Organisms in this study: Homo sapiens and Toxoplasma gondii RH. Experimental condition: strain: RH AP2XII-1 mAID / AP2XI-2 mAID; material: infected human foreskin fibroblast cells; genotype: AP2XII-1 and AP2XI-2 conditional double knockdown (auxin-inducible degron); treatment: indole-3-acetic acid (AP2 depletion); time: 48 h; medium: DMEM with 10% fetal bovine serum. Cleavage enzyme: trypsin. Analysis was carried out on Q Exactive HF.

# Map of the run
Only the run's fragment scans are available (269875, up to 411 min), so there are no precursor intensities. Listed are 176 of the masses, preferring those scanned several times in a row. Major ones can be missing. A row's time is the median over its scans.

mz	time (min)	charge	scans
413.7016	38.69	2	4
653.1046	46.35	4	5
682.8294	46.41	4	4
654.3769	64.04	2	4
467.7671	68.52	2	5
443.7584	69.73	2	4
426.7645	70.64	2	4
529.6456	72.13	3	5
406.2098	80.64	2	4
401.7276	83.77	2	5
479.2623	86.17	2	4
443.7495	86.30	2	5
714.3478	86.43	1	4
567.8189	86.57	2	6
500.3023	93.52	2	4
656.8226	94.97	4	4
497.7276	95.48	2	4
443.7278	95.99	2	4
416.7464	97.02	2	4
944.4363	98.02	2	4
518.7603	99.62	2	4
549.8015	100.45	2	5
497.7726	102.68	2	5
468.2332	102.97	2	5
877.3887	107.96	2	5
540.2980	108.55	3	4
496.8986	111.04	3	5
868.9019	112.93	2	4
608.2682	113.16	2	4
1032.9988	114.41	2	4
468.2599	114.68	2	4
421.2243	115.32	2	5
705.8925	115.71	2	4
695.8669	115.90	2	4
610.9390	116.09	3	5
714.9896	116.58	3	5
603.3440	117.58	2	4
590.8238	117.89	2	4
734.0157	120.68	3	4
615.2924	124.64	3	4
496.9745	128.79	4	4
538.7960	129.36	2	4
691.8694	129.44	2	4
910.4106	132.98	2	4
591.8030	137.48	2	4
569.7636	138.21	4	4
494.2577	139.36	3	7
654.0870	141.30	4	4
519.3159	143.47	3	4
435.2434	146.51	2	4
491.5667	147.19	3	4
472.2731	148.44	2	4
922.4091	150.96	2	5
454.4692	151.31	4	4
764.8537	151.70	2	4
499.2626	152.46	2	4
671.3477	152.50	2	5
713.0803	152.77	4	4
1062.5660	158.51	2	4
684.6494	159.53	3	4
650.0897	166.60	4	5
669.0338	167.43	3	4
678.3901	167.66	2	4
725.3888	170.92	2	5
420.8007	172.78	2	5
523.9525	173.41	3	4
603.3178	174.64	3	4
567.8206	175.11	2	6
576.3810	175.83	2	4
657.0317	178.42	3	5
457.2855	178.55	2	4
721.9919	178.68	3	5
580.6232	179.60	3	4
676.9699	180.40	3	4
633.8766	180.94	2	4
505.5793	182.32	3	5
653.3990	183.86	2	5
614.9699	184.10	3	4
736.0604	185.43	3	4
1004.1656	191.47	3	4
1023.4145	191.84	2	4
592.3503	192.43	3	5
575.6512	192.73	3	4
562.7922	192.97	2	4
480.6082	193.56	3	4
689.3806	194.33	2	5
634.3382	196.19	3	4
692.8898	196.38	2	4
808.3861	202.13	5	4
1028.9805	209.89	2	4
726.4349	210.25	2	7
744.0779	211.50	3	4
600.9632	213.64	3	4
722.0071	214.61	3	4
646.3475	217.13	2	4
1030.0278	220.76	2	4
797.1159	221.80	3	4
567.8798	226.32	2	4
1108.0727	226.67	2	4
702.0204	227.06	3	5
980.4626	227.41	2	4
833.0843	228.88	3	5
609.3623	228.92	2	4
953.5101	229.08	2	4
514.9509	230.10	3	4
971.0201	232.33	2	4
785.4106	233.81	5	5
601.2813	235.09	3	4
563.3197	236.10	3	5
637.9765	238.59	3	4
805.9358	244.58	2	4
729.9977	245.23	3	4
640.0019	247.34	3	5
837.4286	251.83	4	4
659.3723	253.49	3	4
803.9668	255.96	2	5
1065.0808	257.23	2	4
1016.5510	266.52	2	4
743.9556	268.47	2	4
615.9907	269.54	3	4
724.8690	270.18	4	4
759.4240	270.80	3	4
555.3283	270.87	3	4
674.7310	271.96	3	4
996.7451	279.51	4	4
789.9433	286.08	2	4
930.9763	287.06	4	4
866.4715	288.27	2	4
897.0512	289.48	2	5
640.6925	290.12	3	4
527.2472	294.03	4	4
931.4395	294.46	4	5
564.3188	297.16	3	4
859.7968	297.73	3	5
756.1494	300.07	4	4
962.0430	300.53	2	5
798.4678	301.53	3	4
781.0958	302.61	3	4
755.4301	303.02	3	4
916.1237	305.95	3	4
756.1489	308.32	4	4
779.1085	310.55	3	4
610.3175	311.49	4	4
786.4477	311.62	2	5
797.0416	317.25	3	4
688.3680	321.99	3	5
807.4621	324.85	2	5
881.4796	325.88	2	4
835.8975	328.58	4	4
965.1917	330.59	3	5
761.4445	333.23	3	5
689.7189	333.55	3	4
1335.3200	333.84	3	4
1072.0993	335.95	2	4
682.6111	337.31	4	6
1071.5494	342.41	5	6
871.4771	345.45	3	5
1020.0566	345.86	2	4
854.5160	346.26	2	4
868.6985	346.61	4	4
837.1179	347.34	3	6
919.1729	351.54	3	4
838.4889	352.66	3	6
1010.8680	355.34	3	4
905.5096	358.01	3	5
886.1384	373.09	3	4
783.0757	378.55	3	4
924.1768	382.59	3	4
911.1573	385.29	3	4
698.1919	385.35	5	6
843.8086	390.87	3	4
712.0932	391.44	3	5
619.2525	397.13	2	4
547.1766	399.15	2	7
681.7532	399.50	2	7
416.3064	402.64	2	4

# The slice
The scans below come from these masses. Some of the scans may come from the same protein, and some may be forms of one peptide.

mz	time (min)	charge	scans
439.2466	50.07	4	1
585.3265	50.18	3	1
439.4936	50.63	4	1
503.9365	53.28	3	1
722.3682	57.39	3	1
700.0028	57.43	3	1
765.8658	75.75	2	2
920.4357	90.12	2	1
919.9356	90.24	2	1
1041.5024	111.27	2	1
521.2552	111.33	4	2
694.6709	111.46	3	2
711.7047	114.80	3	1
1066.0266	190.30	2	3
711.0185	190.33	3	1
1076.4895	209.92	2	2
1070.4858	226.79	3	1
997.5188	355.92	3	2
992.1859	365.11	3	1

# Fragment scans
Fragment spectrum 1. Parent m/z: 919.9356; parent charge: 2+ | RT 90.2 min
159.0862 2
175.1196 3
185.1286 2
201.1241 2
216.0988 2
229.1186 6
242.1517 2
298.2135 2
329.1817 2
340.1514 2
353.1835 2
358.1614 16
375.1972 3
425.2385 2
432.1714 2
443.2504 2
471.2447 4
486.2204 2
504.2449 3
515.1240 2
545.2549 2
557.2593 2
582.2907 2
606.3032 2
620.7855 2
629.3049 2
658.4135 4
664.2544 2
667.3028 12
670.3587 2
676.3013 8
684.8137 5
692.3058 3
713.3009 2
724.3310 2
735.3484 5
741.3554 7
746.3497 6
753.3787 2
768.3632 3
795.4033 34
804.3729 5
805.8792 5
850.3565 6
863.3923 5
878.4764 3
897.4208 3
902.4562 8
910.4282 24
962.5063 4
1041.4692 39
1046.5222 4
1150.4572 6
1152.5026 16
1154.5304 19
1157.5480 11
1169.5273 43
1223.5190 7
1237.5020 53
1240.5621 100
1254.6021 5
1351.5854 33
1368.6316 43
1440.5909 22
Assignment: LDELQAQMDKYEAER
ID confidence: 99%
Not ruled out: none found
Protein: Brf1p family coiled coil protein (BN1205_023200, B9PGI8, Toxoplasma gondii)
Peak annotations: 1240.5621 = y10, 1368.6316 = y11, 1169.5273 = y9, 1041.4692 = y8, 795.4033 = y6, 1351.5854 = y11-NH3, 910.4282 = y7, 1152.5026 = y9-NH3, 358.1614 = b3, 667.3028 = y5, 676.3013 = y11-NH3++, 741.3554 = y12++, 229.1186 = b2, 863.3923 = y14++, 805.8792 = y13++, 684.8137 = y11++, 471.2447 = b4, 504.2449 = y4, 375.1972 = y3, 175.1196 = y1, 768.3632 = b13++, 724.3310 = b12-NH3++, 443.2504 = a4, 620.7855 = y10++, 486.2204 = internal-DELQ, 242.1517 = internal-LQ, 340.1514 = b3-H2O, 201.1241 = a2

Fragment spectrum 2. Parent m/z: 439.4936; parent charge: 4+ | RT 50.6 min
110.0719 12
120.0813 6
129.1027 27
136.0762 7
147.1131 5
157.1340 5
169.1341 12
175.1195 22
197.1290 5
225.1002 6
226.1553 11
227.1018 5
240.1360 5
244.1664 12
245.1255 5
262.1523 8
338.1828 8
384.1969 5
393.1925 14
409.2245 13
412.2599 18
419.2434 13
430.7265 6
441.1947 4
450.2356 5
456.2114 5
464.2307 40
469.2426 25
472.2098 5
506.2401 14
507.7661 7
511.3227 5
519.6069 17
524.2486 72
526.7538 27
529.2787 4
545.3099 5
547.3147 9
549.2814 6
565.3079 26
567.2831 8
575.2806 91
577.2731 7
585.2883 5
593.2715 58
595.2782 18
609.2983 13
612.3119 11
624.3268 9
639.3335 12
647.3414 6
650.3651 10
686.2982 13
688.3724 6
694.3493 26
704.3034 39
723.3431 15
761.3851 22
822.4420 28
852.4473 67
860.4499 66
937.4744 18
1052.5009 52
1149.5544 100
Assignment: LAPVPKPN(deam)DKEFKDR
ID confidence: 99%
Not ruled out: none found
Protein: Brf1p family coiled coil protein (BN1205_023200, B9PGI8, Toxoplasma gondii)
Peak annotations: 1149.5544 = y9, 575.2806 = y9++, 1052.5009 = y8, 822.4420 = y6, 526.7538 = y8++, 565.3079 = y4, 694.3493 = y5, 469.2426 = y7++, 175.1195 = y1, 937.4744 = y7, 639.3335 = y10++, 120.0813 = imm F, 157.1340 = a2, 456.2114 = internal-KPN(deam)D

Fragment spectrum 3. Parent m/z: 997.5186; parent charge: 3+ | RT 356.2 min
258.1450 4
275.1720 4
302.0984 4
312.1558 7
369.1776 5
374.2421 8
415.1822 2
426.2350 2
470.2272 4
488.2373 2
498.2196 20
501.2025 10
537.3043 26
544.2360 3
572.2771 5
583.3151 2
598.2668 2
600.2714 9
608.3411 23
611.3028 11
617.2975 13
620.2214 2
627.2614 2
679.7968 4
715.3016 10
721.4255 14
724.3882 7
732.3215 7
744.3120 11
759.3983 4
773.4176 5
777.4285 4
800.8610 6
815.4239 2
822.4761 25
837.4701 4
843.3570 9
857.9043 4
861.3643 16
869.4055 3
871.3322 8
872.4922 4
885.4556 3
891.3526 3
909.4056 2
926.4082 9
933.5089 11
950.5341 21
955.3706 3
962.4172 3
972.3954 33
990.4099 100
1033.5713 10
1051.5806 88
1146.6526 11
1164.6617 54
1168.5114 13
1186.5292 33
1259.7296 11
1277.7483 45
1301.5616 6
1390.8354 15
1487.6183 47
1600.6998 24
Assignment: QLEM(ox)VDEEPVDGELILLTQTIAYVQK
ID confidence: 99%
Not ruled out: none found
Protein: Brf1p family coiled coil protein (BN1205_023200, B9PGI8, Toxoplasma gondii)
Peak annotations: 990.4099 = b8, 1051.5806 = y9, 1164.6617 = y10, 1487.6183 = b13, 1277.7483 = y11, 972.3954 = b8-H2O, 1186.5292 = b10, 537.3043 = y4, 822.4761 = y7, 1600.6998 = b14, 608.3411 = y5, 950.5341 = y8, 498.2196 = internal-PVDGE, 861.3643 = b7, 1390.8354 = y12, 721.4255 = y6, 1168.5114 = b10-H2O, 617.2975 = b5, 1146.6526 = y10-H2O, 1259.7296 = y11-H2O, 933.5089 = y8-NH3, 611.3028 = internal-PVDGEL, 501.2025 = b4-NH3, 1033.5713 = y9-H2O, 715.3016 = b6-NH3, 600.2714 = b5-NH3, 926.4082 = b8-CH4SO, 843.3570 = b7-H2O, 374.2421 = y3, 732.3215 = b6, 312.1558 = internal-PVD, 1301.5616 = b11, 369.1776 = internal-PVDG, 275.1720 = y2, 302.0984 = internal-DGE, 258.1450 = y2-NH3, 962.4172 = a8, 415.1822 = internal-DGEL

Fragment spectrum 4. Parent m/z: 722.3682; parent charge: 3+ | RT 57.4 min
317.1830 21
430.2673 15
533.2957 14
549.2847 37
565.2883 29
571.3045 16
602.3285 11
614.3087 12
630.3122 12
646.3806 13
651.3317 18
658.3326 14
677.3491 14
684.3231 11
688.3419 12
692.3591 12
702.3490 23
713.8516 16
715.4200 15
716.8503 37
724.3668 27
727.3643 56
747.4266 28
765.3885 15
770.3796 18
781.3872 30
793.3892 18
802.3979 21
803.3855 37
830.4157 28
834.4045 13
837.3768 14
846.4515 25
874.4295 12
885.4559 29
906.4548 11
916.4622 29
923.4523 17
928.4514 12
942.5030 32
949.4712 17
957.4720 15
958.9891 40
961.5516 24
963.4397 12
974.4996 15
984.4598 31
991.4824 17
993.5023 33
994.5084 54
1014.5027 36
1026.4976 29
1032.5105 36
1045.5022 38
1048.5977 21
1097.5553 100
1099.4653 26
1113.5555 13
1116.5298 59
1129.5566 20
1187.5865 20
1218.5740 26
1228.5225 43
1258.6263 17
Assignment: IAALEHSM(ox)M(ox)TSTLTLKEEK
ID confidence: 90%
Not ruled out: none found
Protein: Brf1p family coiled coil protein (BN1205_023200, B9PGI8, Toxoplasma gondii)
Peak annotations: 994.5084 = y18-CH4SO++, 1026.4976 = y18++, 747.4266 = y6, 961.5516 = y8, 1048.5977 = y9, 713.8516 = y12-NH3++, 533.2957 = y4, 646.3806 = y5, 834.4045 = y14++

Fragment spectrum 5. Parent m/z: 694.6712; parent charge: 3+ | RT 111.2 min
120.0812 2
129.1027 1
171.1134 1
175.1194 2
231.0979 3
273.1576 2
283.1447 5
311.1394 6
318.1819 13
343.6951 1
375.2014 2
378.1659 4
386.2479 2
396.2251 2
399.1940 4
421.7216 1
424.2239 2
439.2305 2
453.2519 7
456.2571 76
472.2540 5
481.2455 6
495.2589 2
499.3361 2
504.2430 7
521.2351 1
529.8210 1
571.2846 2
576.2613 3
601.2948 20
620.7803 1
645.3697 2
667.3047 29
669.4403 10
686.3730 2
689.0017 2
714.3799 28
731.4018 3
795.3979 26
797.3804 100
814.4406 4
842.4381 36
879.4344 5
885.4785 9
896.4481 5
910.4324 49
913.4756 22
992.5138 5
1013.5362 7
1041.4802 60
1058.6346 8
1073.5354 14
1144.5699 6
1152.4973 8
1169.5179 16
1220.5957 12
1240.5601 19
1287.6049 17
Relative to scan 1, this peptide measures about 243.14 Da heavier. The peaks in common include scan 1's y4, y5, y6, y7, y8, y9, y10 and y10++. Moved by the same mass: that scan's b2 to 472.2540 (b4 here), b3 to 601.2948 (b5 here), b4 to 714.3799 (b6 here).
Assignment: SRLDELQAQMDKYEAER
ID confidence: 99%
Not ruled out: none found
Protein: Brf1p family coiled coil protein (BN1205_023200, B9PGI8, Toxoplasma gondii)
Peak annotations: 1041.4802 = y8, 910.4324 = y7, 842.4381 = b7, 667.3047 = y5, 714.3799 = b6, 795.3979 = y6, 913.4756 = b8, 601.2948 = b5, 1240.5601 = y10, 1287.6049 = b11, 1169.5179 = y9, 885.4785 = a8, 1152.4973 = y9-NH3, 504.2430 = y4, 896.4481 = b8-NH3, 472.2540 = b4, 814.4406 = a7, 576.2613 = y9-H2O++, 375.2014 = y3, 175.1194 = y1, 689.0017 = precursor-NH3+++, 521.2351 = y8++, 620.7803 = y10++, 421.7216 = b7++

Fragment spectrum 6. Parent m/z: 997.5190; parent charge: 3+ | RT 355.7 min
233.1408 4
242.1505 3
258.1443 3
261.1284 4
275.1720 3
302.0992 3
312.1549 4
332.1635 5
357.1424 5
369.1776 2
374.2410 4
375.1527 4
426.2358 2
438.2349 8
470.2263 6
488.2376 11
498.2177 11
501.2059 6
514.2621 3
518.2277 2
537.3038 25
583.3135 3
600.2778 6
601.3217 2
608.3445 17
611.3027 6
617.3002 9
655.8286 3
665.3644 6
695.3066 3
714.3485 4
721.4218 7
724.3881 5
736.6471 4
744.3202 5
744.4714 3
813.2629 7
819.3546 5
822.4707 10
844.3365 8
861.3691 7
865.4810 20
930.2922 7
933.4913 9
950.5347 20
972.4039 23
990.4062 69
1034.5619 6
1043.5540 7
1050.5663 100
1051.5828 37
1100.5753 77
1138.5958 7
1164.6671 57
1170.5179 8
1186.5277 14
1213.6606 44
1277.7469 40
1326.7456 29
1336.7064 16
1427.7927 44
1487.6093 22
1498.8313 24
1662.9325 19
The same precursor as scan 3. Recurring here: scan 3's y4, y5, y6, y7, y8, y9, y10 and y11.
Assignment: QLEM(ox)VDEEPVDGELILLTQTIAYVQK
ID confidence: 99%
Not ruled out: none found
Protein: Brf1p family coiled coil protein (BN1205_023200, B9PGI8, Toxoplasma gondii)
Peak annotations: 990.4062 = b8, 1164.6671 = y10, 1277.7469 = y11, 1051.5828 = y9, 537.3038 = y4, 972.4039 = b8-H2O, 1487.6093 = b13, 950.5347 = y8, 608.3445 = y5, 1186.5277 = b10, 498.2177 = internal-PVDGE, 822.4707 = y7, 617.3002 = b5, 844.3365 = b7-NH3, 721.4218 = y6, 861.3691 = b7, 1034.5619 = y9-NH3, 611.3027 = internal-PVDGEL, 501.2059 = b4-NH3, 600.2778 = b5-NH3, 312.1549 = internal-PVD, 374.2410 = y3, 258.1443 = y2-NH3, 302.0992 = internal-DGE, 242.1505 = b2, 275.1720 = y2, 518.2277 = b4, 369.1776 = internal-PVDG

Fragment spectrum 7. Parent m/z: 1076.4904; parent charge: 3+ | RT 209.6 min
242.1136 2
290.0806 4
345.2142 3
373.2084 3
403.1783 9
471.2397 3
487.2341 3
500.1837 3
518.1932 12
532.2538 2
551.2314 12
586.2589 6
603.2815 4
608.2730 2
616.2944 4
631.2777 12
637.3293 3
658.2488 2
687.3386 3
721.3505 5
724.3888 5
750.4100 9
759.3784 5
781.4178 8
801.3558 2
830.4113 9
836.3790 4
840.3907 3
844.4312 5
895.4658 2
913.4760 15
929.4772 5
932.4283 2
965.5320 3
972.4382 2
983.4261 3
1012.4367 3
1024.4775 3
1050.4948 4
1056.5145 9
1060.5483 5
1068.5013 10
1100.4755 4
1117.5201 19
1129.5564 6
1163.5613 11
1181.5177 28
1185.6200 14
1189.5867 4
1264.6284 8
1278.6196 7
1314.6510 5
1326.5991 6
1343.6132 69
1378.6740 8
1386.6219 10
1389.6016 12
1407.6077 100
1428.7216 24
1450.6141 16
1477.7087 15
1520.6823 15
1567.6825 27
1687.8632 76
Assignment: HDIGTLLYFEQC(cam)GVAAPVC(cam)EGDLEPC(cam)M(ox)K as its M+2 isotope
ID confidence: 80%
Not ruled out: none found
Protein: Brf1p family coiled coil protein (BN1205_023200, B9PGI8, Toxoplasma gondii), if the peptide is right
Peak annotations: 1450.6141 = y12, 913.4760 = b8, 551.2314 = y4, 1386.6219 = b25++, 750.4100 = b7, 1060.5483 = b9, 1189.5867 = b10, 637.3293 = b6, 487.2341 = y4-CH4SO, 895.4658 = b8-H2O

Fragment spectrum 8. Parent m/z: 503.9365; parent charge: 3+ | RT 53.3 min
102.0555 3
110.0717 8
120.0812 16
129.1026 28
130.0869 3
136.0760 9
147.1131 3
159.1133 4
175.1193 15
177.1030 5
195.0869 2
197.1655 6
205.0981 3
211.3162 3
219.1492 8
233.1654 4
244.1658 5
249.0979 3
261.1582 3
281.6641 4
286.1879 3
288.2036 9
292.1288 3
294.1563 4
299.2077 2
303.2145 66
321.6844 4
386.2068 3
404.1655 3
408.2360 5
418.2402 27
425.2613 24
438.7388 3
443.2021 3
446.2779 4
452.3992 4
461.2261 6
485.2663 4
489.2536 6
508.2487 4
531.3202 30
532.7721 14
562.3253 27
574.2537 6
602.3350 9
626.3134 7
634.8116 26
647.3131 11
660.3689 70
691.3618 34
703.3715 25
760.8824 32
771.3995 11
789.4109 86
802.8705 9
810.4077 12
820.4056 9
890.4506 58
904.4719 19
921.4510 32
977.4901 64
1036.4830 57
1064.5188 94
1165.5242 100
Assignment: KLGFSSTEEIDKR
ID confidence: 99%
Not ruled out: none found
Protein: Brf1p family coiled coil protein (BN1205_023200, B9PGI8, Toxoplasma gondii)
Peak annotations: 1064.5188 = y9, 789.4109 = y6, 660.3689 = y5, 303.2145 = y2, 977.4901 = y8, 890.4506 = y7, 691.3618 = y12++, 531.3202 = y4, 418.2402 = y3, 634.8116 = y11++, 703.3715 = b7-H2O, 120.0812 = imm F, 175.1193 = y1, 532.7721 = y9++, 771.3995 = y6-H2O, 602.3350 = b6-H2O, 489.2536 = y8++, 177.1030 = internal-GF-CO, 321.6844 = y5-H2O++, 446.2779 = b4, 286.1879 = y2-NH3, 292.1288 = internal-GFS, 102.0555 = imm E, 386.2068 = y6-H2O++, 205.0981 = internal-GF, 299.2077 = b3

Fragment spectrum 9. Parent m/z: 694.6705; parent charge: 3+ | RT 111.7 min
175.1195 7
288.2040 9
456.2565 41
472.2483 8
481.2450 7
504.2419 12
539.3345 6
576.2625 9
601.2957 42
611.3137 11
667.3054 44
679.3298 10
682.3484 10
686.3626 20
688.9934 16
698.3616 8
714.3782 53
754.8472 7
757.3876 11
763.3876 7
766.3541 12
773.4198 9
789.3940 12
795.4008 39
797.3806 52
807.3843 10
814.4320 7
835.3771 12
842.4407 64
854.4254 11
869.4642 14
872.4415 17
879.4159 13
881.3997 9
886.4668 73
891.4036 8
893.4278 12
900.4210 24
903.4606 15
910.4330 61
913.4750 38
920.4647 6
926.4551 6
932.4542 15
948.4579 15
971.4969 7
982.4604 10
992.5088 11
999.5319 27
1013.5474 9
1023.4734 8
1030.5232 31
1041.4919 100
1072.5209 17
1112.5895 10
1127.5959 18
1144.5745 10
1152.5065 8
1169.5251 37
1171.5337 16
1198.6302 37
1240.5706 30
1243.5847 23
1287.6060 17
The same precursor as scan 5. Shared peaks include that scan's b11, y1, y4, y5, y6, y7, y9 and y10.
Assignment: SRLDELQAQMDKYEAER
ID confidence: 99%
Not ruled out: none found
Protein: Brf1p family coiled coil protein (BN1205_023200, B9PGI8, Toxoplasma gondii)
Peak annotations: 842.4407 = b7, 910.4330 = y7, 714.3782 = b6, 667.3054 = y5, 601.2957 = b5, 795.4008 = y6, 913.4750 = b8, 1169.5251 = y9, 1240.5706 = y10, 1287.6060 = b11, 688.9934 = precursor-NH3+++, 504.2419 = y4, 576.2625 = y9-H2O++, 1152.5065 = y9-NH3, 472.2483 = b4, 175.1195 = y1

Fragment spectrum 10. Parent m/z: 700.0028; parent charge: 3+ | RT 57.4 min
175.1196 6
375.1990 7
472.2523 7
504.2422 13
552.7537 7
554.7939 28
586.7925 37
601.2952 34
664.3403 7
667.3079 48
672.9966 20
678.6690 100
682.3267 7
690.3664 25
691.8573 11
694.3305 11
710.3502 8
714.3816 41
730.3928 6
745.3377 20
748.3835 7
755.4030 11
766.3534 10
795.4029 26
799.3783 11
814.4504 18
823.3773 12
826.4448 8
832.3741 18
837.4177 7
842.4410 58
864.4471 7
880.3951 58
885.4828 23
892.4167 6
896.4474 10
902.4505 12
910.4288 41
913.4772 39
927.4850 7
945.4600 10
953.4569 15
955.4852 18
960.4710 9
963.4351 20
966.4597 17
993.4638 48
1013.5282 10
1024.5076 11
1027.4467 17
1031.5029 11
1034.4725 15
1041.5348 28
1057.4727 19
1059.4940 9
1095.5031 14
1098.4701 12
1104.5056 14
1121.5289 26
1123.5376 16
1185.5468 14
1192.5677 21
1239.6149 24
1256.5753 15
Against scan 5, this peptide measures about 15.99 Da heavier. Recurring here: scan 5's b7, b8, y1, y3, y4, y5, y6 and y7. Shifted by that mass: scan 5's y8 to 1057.4727.
Assignment: SRLDELQAQM(ox)DKYEAER
ID confidence: 99%
Not ruled out: none found
Protein: Brf1p family coiled coil protein (BN1205_023200, B9PGI8, Toxoplasma gondii)
Peak annotations: 678.6690 = precursor-CH4SO+++, 842.4410 = b7, 993.4638 = y8-CH4SO, 667.3079 = y5, 910.4288 = y7, 714.3816 = b6, 913.4772 = b8, 601.2952 = b5, 1041.5348 = b9, 795.4029 = y6, 1121.5289 = y9-CH4SO, 885.4828 = a8, 1192.5677 = y10-CH4SO, 1057.4727 = y8, 814.4504 = a7, 504.2422 = y4, 1024.5076 = b9-NH3, 694.3305 = precursor-NH3+++, 896.4474 = b8-NH3, 472.2523 = b4, 375.1990 = y3, 892.4167 = y7-H2O, 175.1196 = y1

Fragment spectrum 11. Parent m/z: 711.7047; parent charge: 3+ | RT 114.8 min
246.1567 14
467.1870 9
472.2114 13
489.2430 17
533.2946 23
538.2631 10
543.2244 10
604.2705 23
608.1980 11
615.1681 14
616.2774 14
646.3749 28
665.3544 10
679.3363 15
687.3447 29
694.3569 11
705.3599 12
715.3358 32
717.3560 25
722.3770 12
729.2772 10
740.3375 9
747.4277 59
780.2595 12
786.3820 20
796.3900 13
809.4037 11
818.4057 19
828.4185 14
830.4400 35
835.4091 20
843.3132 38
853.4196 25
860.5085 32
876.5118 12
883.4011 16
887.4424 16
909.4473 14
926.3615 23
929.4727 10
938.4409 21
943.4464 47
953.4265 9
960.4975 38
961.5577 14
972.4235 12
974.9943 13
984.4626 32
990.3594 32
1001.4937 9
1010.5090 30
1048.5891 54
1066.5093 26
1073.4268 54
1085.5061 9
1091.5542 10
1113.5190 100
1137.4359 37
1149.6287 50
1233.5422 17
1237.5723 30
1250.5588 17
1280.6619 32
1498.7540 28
Relative to scan 4, the neutral mass is about 31.99 Da lighter. Recurring here: that scan's y4, y5, y6, y8 and y9. Shifted by that mass, divided by the ion's charge: that scan's y14++ to 818.4057, y18++ to 1010.5090.
Assignment: IAALEHSMMTSTLTLKEEK
ID confidence: 99%
Not ruled out: none found
Protein: Brf1p family coiled coil protein (BN1205_023200, B9PGI8, Toxoplasma gondii)
Peak annotations: 747.4277 = y6, 1048.5891 = y9, 1149.6287 = y10, 1280.6619 = y11, 860.5085 = y7, 984.4626 = b9, 1010.5090 = y18++, 1498.7540 = y13, 646.3749 = y5, 853.4196 = b8, 533.2946 = y4, 835.4091 = b8-H2O, 818.4057 = y14++, 961.5577 = y8, 974.9943 = y17++, 722.3770 = b7, 809.4037 = y14-H2O++, 929.4727 = b17++, 1085.5061 = b10, 1001.4937 = y18-H2O++

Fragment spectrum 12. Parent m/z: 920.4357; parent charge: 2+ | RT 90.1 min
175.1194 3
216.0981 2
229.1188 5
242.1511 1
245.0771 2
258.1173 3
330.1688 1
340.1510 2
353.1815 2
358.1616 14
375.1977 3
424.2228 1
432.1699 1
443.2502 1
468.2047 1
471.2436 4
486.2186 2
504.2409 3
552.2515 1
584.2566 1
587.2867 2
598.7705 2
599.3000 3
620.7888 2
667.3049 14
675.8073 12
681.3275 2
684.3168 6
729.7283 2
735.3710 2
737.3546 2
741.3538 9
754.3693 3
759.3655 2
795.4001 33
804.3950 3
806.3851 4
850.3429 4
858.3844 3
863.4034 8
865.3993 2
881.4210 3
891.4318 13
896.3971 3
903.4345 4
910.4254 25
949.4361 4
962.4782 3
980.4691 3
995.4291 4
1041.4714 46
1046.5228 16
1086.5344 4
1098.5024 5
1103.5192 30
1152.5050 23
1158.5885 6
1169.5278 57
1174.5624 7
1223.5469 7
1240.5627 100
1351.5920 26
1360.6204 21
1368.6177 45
Assignment: LDELQAQMDKYEAER as its M+1 isotope
ID confidence: 99%
Not ruled out: none found
Protein: Brf1p family coiled coil protein (BN1205_023200, B9PGI8, Toxoplasma gondii)
Peak annotations: 1240.5627 = y10, 1169.5278 = y9, 1041.4714 = y8, 1368.6177 = y11, 795.4001 = y6, 1351.5920 = y11-NH3, 910.4254 = y7, 1152.5050 = y9-NH3, 358.1616 = b3, 667.3049 = y5, 675.8073 = y11-H2O++, 741.3538 = y12++, 863.4034 = y14++, 1223.5469 = y10-NH3, 229.1188 = b2, 471.2436 = b4, 504.2409 = y4, 375.1977 = y3, 599.3000 = b5, 175.1194 = y1, 486.2186 = internal-DELQ, 245.0771 = internal-DE, 620.7888 = y10++, 340.1510 = b3-H2O, 242.1511 = internal-LQ, 330.1688 = a3, 443.2502 = a4

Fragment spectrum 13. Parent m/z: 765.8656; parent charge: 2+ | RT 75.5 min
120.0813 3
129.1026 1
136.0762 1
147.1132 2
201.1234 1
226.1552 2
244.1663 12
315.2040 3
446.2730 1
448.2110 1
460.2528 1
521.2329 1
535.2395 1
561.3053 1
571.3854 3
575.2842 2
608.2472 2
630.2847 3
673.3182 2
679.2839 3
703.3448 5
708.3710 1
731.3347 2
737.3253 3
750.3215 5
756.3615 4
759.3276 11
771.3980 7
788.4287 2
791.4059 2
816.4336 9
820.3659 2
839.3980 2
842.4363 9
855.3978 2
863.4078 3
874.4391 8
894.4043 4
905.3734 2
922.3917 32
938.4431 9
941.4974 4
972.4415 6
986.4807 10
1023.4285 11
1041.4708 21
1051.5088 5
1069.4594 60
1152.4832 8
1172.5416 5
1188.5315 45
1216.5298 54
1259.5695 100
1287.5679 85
Assignment: SQREEEYFFAPK
ID confidence: 99%
Not ruled out: none found
Protein: Brf1p family coiled coil protein (BN1205_023200, B9PGI8, Toxoplasma gondii)
Peak annotations: 1259.5695 = a10, 1287.5679 = b10, 1069.4594 = b8, 1216.5298 = b9, 1188.5315 = a9, 922.3917 = b7, 1041.4708 = a8, 244.1663 = y2, 759.3276 = b6, 315.2040 = y3, 630.2847 = b5, 120.0813 = imm F, 905.3734 = b7-NH3, 226.1552 = y2-H2O, 731.3347 = a6, 147.1132 = y1, 129.1026 = y1-H2O, 136.0762 = imm Y, 535.2395 = b8++

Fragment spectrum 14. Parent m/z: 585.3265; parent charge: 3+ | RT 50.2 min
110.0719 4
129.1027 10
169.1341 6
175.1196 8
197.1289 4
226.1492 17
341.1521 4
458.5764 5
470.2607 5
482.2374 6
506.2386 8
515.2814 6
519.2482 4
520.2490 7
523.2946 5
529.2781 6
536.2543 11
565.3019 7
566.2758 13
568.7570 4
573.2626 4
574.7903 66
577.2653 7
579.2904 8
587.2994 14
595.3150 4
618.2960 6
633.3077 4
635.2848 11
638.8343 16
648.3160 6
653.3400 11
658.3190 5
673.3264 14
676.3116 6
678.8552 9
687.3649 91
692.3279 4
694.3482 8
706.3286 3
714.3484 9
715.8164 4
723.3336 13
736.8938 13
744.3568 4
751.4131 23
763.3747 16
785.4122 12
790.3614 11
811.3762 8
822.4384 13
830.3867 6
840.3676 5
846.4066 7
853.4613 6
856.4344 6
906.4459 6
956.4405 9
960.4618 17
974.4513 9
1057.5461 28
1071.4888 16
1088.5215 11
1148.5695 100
Against scan 2, this peptide measures about 0.99 Da lighter. Shared peaks include scan 2's y1, y4, y5 and y6. Moved by the same mass, divided by the ion's charge: scan 2's y9 to 1148.5695, y9++ to 574.7903, y10++ to 638.8343.
Assignment: LAPVPKPNDKEFKDR
ID confidence: 99%
Not ruled out: none found
Protein: Brf1p family coiled coil protein (BN1205_023200, B9PGI8, Toxoplasma gondii)
Peak annotations: 1148.5695 = y9, 687.3649 = y11++, 574.7903 = y9++, 638.8343 = y10++, 736.8938 = y12++, 822.4384 = y6, 566.2758 = y9-NH3++, 785.4122 = y13++, 678.8552 = y11-NH3++, 175.1196 = y1, 694.3482 = y5, 565.3019 = y4, 169.1341 = internal-PV-CO, 197.1289 = internal-PV

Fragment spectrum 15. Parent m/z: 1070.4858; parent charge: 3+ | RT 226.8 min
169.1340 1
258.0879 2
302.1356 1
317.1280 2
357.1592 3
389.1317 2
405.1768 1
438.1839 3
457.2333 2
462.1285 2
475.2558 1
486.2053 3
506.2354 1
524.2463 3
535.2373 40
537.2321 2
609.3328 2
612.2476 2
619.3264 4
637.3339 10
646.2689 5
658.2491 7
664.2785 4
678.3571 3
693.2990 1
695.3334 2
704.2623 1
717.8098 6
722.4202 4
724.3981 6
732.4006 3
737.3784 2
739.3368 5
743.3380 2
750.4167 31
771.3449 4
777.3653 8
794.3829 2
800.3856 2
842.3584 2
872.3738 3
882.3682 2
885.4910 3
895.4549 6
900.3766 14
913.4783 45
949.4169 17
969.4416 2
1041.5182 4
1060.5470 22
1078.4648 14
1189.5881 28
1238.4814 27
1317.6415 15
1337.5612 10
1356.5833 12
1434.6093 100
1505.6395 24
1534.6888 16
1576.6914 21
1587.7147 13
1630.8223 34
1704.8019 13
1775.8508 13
Assignment: HDIGTLLYFEQC(cam)GVAAPVC(cam)EGDLEPC(cam)MK
ID confidence: 99%
Not ruled out: none found
Protein: Brf1p family coiled coil protein (BN1205_023200, B9PGI8, Toxoplasma gondii)
Peak annotations: 1434.6093 = y12, 913.4783 = b8, 535.2373 = y4, 750.4167 = b7, 1189.5881 = b10, 1238.4814 = y10, 1505.6395 = y13, 1060.5470 = b9, 1576.6914 = y14, 949.4169 = y8, 1534.6888 = b13, 1317.6415 = b11, 1078.4648 = y9, 1704.8019 = b15, 1775.8508 = b16, 637.3339 = b6, 1337.5612 = y11, 777.3653 = y6, 658.2491 = internal-PVC(cam)EGD, 895.4549 = b8-H2O, 717.8098 = y12++, 739.3368 = b12++, 646.2689 = y5-H2O, 664.2785 = y5, 722.4202 = a7, 619.3264 = b6-H2O, 438.1839 = y3, 486.2053 = internal-PVC(cam)E, 732.4006 = b7-H2O, 524.2463 = b5, 357.1592 = internal-PVC(cam), 462.1285 = internal-C(cam)EGD, 609.3328 = a6, 389.1317 = internal-PC(cam)M, 317.1280 = internal-C(cam)GV, 506.2354 = b5-H2O, 405.1768 = internal-FEQ

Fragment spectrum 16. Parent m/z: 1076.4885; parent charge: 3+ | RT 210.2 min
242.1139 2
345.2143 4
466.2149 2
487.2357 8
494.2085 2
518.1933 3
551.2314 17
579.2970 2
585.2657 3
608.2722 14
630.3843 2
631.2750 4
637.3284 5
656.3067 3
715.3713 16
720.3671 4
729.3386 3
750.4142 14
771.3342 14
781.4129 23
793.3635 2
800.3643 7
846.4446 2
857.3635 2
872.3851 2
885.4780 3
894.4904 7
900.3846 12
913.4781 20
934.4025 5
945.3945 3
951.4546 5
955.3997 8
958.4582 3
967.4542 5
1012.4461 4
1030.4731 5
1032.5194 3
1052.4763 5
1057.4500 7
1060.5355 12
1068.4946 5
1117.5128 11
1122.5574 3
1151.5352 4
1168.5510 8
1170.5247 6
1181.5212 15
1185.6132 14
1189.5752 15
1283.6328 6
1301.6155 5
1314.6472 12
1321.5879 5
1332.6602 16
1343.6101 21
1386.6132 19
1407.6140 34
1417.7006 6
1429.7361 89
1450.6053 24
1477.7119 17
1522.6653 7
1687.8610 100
Assignment: HDIGTLLYFEQC(cam)GVAAPVC(cam)EGDLEPC(cam)M(ox)K as its M+2 isotope
ID confidence: 85%
Not ruled out: none found
Protein: Brf1p family coiled coil protein (BN1205_023200, B9PGI8, Toxoplasma gondii)
Peak annotations: 1450.6053 = y12, 913.4781 = b8, 1386.6132 = b25++, 551.2314 = y4, 1189.5752 = b10, 750.4142 = b7, 1060.5355 = b9, 487.2357 = y4-CH4SO, 637.3284 = b6, 885.4780 = a8, 793.3635 = y6

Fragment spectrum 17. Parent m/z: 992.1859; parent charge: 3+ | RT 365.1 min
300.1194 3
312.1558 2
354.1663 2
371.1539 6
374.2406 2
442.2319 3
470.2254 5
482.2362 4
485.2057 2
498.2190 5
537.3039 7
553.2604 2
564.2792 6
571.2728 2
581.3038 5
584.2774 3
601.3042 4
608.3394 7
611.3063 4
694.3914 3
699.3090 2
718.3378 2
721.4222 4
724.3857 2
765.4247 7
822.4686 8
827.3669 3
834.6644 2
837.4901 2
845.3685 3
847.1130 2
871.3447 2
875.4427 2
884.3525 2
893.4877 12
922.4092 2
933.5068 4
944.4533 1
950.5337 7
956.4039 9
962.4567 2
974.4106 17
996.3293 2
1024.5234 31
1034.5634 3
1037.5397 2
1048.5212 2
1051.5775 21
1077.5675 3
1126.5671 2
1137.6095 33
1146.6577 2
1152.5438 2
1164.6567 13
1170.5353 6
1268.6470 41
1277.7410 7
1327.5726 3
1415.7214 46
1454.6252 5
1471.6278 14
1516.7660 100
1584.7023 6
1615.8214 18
Relative to scan 3, this peptide measures about 16.00 Da lighter. Recurring here: that scan's y4, y5, y6, y7, y8, y9, y10 and y11. Shifted by that mass: scan 3's b5 to 601.3042, b7 to 845.3685, b8 to 974.4106, b10 to 1170.5353, b13 to 1471.6278.
Assignment: QLEMVDEEPVDGELILLTQTIAYVQK
ID confidence: 99%
Not ruled out: none found
Protein: Brf1p family coiled coil protein (BN1205_023200, B9PGI8, Toxoplasma gondii)
Peak annotations: 1051.5775 = y9, 974.4106 = b8, 1471.6278 = b13, 1164.6567 = y10, 956.4039 = b8-H2O, 822.4686 = y7, 1277.7410 = y11, 950.5337 = y8, 537.3039 = y4, 608.3394 = y5, 1584.7023 = b14, 1170.5353 = b10, 498.2190 = internal-PVDGE, 933.5068 = y8-NH3, 721.4222 = y6, 601.3042 = b5, 611.3063 = internal-PVDGEL, 845.3685 = b7, 827.3669 = b7-H2O, 1034.5634 = y9-NH3, 584.2774 = b5-NH3, 1146.6577 = y10-H2O, 354.1663 = b3-NH3, 485.2057 = b4-NH3, 374.2406 = y3, 699.3090 = b6-NH3, 312.1558 = internal-PVD

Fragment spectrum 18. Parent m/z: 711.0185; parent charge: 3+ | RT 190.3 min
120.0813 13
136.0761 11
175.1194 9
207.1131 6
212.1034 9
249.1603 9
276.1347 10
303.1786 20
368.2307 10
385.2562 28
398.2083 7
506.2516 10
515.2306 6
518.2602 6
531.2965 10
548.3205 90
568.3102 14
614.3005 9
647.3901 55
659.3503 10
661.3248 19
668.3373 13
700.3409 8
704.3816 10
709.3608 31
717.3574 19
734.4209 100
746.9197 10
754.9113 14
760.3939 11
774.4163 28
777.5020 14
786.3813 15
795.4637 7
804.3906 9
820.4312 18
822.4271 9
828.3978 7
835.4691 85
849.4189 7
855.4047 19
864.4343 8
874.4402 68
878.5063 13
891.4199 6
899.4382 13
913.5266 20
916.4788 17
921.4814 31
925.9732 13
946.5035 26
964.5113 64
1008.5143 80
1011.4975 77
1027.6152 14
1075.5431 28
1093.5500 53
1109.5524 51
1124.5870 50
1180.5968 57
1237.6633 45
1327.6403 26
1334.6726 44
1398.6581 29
Assignment: FAGLEAGASSFEETSVYPLR
ID confidence: 99%
Not ruled out: none found
Protein: Brf1p family coiled coil protein (BN1205_023200, B9PGI8, Toxoplasma gondii)
Peak annotations: 734.4209 = y6, 548.3205 = y4, 835.4691 = y7, 964.5113 = y8, 647.3901 = y5, 1093.5500 = y9, 385.2562 = y3, 1075.5431 = y9-H2O, 946.5035 = y8-H2O, 717.3574 = b8, 786.3813 = b9-H2O, 120.0813 = imm F, 136.0761 = imm Y, 368.2307 = y3-NH3, 276.1347 = b3, 531.2965 = y4-NH3, 175.1194 = y1, 804.3906 = b9, 891.4199 = b10, 518.2602 = b5

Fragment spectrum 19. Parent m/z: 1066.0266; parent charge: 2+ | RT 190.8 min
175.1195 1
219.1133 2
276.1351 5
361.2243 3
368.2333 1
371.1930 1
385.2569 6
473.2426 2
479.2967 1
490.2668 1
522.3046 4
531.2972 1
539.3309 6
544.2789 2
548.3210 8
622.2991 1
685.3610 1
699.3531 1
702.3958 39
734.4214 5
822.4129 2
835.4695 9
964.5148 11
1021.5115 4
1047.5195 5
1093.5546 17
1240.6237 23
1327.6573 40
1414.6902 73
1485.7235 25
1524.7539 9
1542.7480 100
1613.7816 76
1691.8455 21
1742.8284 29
The same neutral mass as scan 18, in a different charge state and at about the same time. The peaks in common include scan 18's b3, y1, y3, y4, y6, y7, y8 and y9.
Assignment: FAGLEAGASSFEETSVYPLR
ID confidence: 99%
Not ruled out: none found
Protein: Brf1p family coiled coil protein (BN1205_023200, B9PGI8, Toxoplasma gondii)
Peak annotations: 1542.7480 = y14, 1613.7816 = y15, 1414.6902 = y12, 1327.6573 = y11, 1742.8284 = y16, 1485.7235 = y13, 1240.6237 = y10, 1093.5546 = y9, 964.5148 = y8, 835.4695 = y7, 548.3210 = y4, 385.2569 = y3, 276.1351 = b3, 734.4214 = y6, 219.1133 = b2, 175.1195 = y1, 699.3531 = b8-H2O, 368.2333 = y3-NH3, 371.1930 = internal-AGLE, 531.2972 = y4-NH3

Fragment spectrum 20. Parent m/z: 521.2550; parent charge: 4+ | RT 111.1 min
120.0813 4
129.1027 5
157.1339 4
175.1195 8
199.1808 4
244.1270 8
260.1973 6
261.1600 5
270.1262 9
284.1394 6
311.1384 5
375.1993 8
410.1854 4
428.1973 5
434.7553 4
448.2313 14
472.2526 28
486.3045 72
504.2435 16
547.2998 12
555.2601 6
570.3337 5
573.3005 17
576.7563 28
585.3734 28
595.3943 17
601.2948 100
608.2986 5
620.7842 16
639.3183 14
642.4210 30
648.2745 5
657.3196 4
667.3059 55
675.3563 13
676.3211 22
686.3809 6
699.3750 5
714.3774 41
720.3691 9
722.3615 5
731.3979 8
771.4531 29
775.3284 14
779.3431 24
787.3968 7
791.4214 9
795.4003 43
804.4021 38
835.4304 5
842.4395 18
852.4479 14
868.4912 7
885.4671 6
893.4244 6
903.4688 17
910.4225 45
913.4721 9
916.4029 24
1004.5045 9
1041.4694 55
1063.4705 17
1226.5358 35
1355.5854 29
Same neutral mass as scan 5, at another charge and at about the same time. Shared peaks include that scan's y1, y3, y4, y5, y6, y7, y8 and y10++.
Assignment: SRLDELQAQMDKYEAER
ID confidence: 99%
Not ruled out: none found
Protein: Brf1p family coiled coil protein (BN1205_023200, B9PGI8, Toxoplasma gondii)
Peak annotations: 601.2948 = b5, 667.3059 = y5, 1041.4694 = y8, 910.4225 = y7, 795.4003 = y6, 714.3774 = b6, 472.2526 = b4, 576.7563 = y9-NH3++, 842.4395 = b7, 573.3005 = a5, 504.2435 = y4, 620.7842 = y10++, 448.2313 = b8-H2O++, 913.4721 = b8, 175.1195 = y1, 375.1993 = y3, 686.3809 = a6

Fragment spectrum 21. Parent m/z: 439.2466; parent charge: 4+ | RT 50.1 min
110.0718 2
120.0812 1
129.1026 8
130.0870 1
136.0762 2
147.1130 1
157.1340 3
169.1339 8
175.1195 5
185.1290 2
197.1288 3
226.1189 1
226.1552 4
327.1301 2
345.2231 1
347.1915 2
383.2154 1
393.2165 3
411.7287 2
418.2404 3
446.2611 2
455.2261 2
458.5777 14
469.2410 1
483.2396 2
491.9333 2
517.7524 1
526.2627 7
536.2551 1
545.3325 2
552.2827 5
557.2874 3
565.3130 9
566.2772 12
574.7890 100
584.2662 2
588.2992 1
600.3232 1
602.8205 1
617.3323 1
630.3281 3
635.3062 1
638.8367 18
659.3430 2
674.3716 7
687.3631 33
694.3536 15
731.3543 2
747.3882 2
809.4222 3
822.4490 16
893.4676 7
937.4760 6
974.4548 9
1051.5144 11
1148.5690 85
The same neutral mass as scan 14, in a different charge state and at about the same time. The peaks in common include scan 14's y1, y4, y5, y6, y9, y9++, y10++ and y11++.
Assignment: LAPVPKPNDKEFKDR
ID confidence: 99%
Not ruled out: none found
Protein: Brf1p family coiled coil protein (BN1205_023200, B9PGI8, Toxoplasma gondii)
Peak annotations: 574.7890 = y9++, 1148.5690 = y9, 687.3631 = y11++, 638.8367 = y10++, 822.4490 = y6, 694.3536 = y5, 458.5777 = y11+++, 566.2772 = y9-NH3++, 1051.5144 = y8, 565.3130 = y4, 169.1339 = internal-PV-CO, 526.2627 = y8++, 937.4760 = y7, 552.2827 = internal-PKPND, 175.1195 = y1, 226.1552 = internal-PK, 157.1340 = a2, 197.1288 = internal-PV, 630.3281 = y10-NH3++, 393.2165 = y13++++, 418.2404 = y3, 455.2261 = internal-KPND, 411.7287 = y6++, 584.2662 = internal-PNDKE, 185.1290 = b2, 327.1301 = internal-PND, 517.7524 = y8-NH3++, 469.2410 = y7++, 120.0812 = imm F

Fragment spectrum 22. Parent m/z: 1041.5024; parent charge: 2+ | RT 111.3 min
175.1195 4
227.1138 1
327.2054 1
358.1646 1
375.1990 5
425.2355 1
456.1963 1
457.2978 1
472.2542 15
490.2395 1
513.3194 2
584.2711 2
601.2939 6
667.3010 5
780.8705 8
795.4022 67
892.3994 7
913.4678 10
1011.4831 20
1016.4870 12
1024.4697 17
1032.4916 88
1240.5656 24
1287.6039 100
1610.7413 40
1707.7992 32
Same neutral mass as scan 9, at another charge and at about the same time. Recurring here: scan 9's b4, b5, b8, b11, y1, y5, y6 and y10.
Assignment: SRLDELQAQMDKYEAER
ID confidence: 99%
Not ruled out: none found
Protein: Brf1p family coiled coil protein (BN1205_023200, B9PGI8, Toxoplasma gondii)
Peak annotations: 1287.6039 = b11, 1032.4916 = precursor-H2O++, 795.4022 = y6, 1610.7413 = y13, 1707.7992 = b14, 1240.5656 = y10, 472.2542 = b4, 913.4678 = b8, 780.8705 = b13-H2O++, 601.2939 = b5, 667.3010 = y5, 375.1990 = y3, 175.1195 = y1, 584.2711 = b5-NH3, 227.1138 = b2-NH3

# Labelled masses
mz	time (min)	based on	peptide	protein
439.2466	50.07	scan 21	LAPVPKPNDKEFKDR	Brf1p family coiled coil protein (B9PGI8)
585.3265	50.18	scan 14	LAPVPKPNDKEFKDR	Brf1p family coiled coil protein (B9PGI8)
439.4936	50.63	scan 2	LAPVPKPN(deam)DKEFKDR	Brf1p family coiled coil protein (B9PGI8)
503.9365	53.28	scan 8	KLGFSSTEEIDKR	Brf1p family coiled coil protein (B9PGI8)
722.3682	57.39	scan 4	IAALEHSM(ox)M(ox)TSTLTLKEEK	Brf1p family coiled coil protein (B9PGI8)
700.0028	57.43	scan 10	SRLDELQAQM(ox)DKYEAER	Brf1p family coiled coil protein (B9PGI8)
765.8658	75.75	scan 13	SQREEEYFFAPK	Brf1p family coiled coil protein (B9PGI8)
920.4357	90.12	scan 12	LDELQAQMDKYEAER as its M+1 isotope	Brf1p family coiled coil protein (B9PGI8)
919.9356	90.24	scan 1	LDELQAQMDKYEAER	Brf1p family coiled coil protein (B9PGI8)
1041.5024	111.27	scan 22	SRLDELQAQMDKYEAER	Brf1p family coiled coil protein (B9PGI8)
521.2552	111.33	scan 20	SRLDELQAQMDKYEAER	Brf1p family coiled coil protein (B9PGI8)
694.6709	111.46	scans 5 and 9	SRLDELQAQMDKYEAER	Brf1p family coiled coil protein (B9PGI8)
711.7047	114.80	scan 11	IAALEHSMMTSTLTLKEEK	Brf1p family coiled coil protein (B9PGI8)
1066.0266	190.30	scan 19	FAGLEAGASSFEETSVYPLR	Brf1p family coiled coil protein (B9PGI8)
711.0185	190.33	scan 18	FAGLEAGASSFEETSVYPLR	Brf1p family coiled coil protein (B9PGI8)
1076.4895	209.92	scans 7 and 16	HDIGTLLYFEQC(cam)GVAAPVC(cam)EGDLEPC(cam)M(ox)K as its M+2 isotope	Brf1p family coiled coil protein (B9PGI8)
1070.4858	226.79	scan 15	HDIGTLLYFEQC(cam)GVAAPVC(cam)EGDLEPC(cam)MK	Brf1p family coiled coil protein (B9PGI8)
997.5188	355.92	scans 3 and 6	QLEM(ox)VDEEPVDGELILLTQTIAYVQK	Brf1p family coiled coil protein (B9PGI8)
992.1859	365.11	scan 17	QLEMVDEEPVDGELILLTQTIAYVQK	Brf1p family coiled coil protein (B9PGI8)

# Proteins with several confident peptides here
- Scans 1, 2, 3, 4, 5, 6, 8, 9, 10, 11, 12, 13, 14, 15, 16, 17, 18, 19, 20, 21 and 22: 9 peptides of Brf1p family coiled coil protein (BN1205_023200, B9PGI8, Toxoplasma gondii). These scans cover residues 20-34, 75-91, 118-149, 168-187, 294-319, 354-365 and 384-411 of its 468 residues. Scan 7 may belong here too.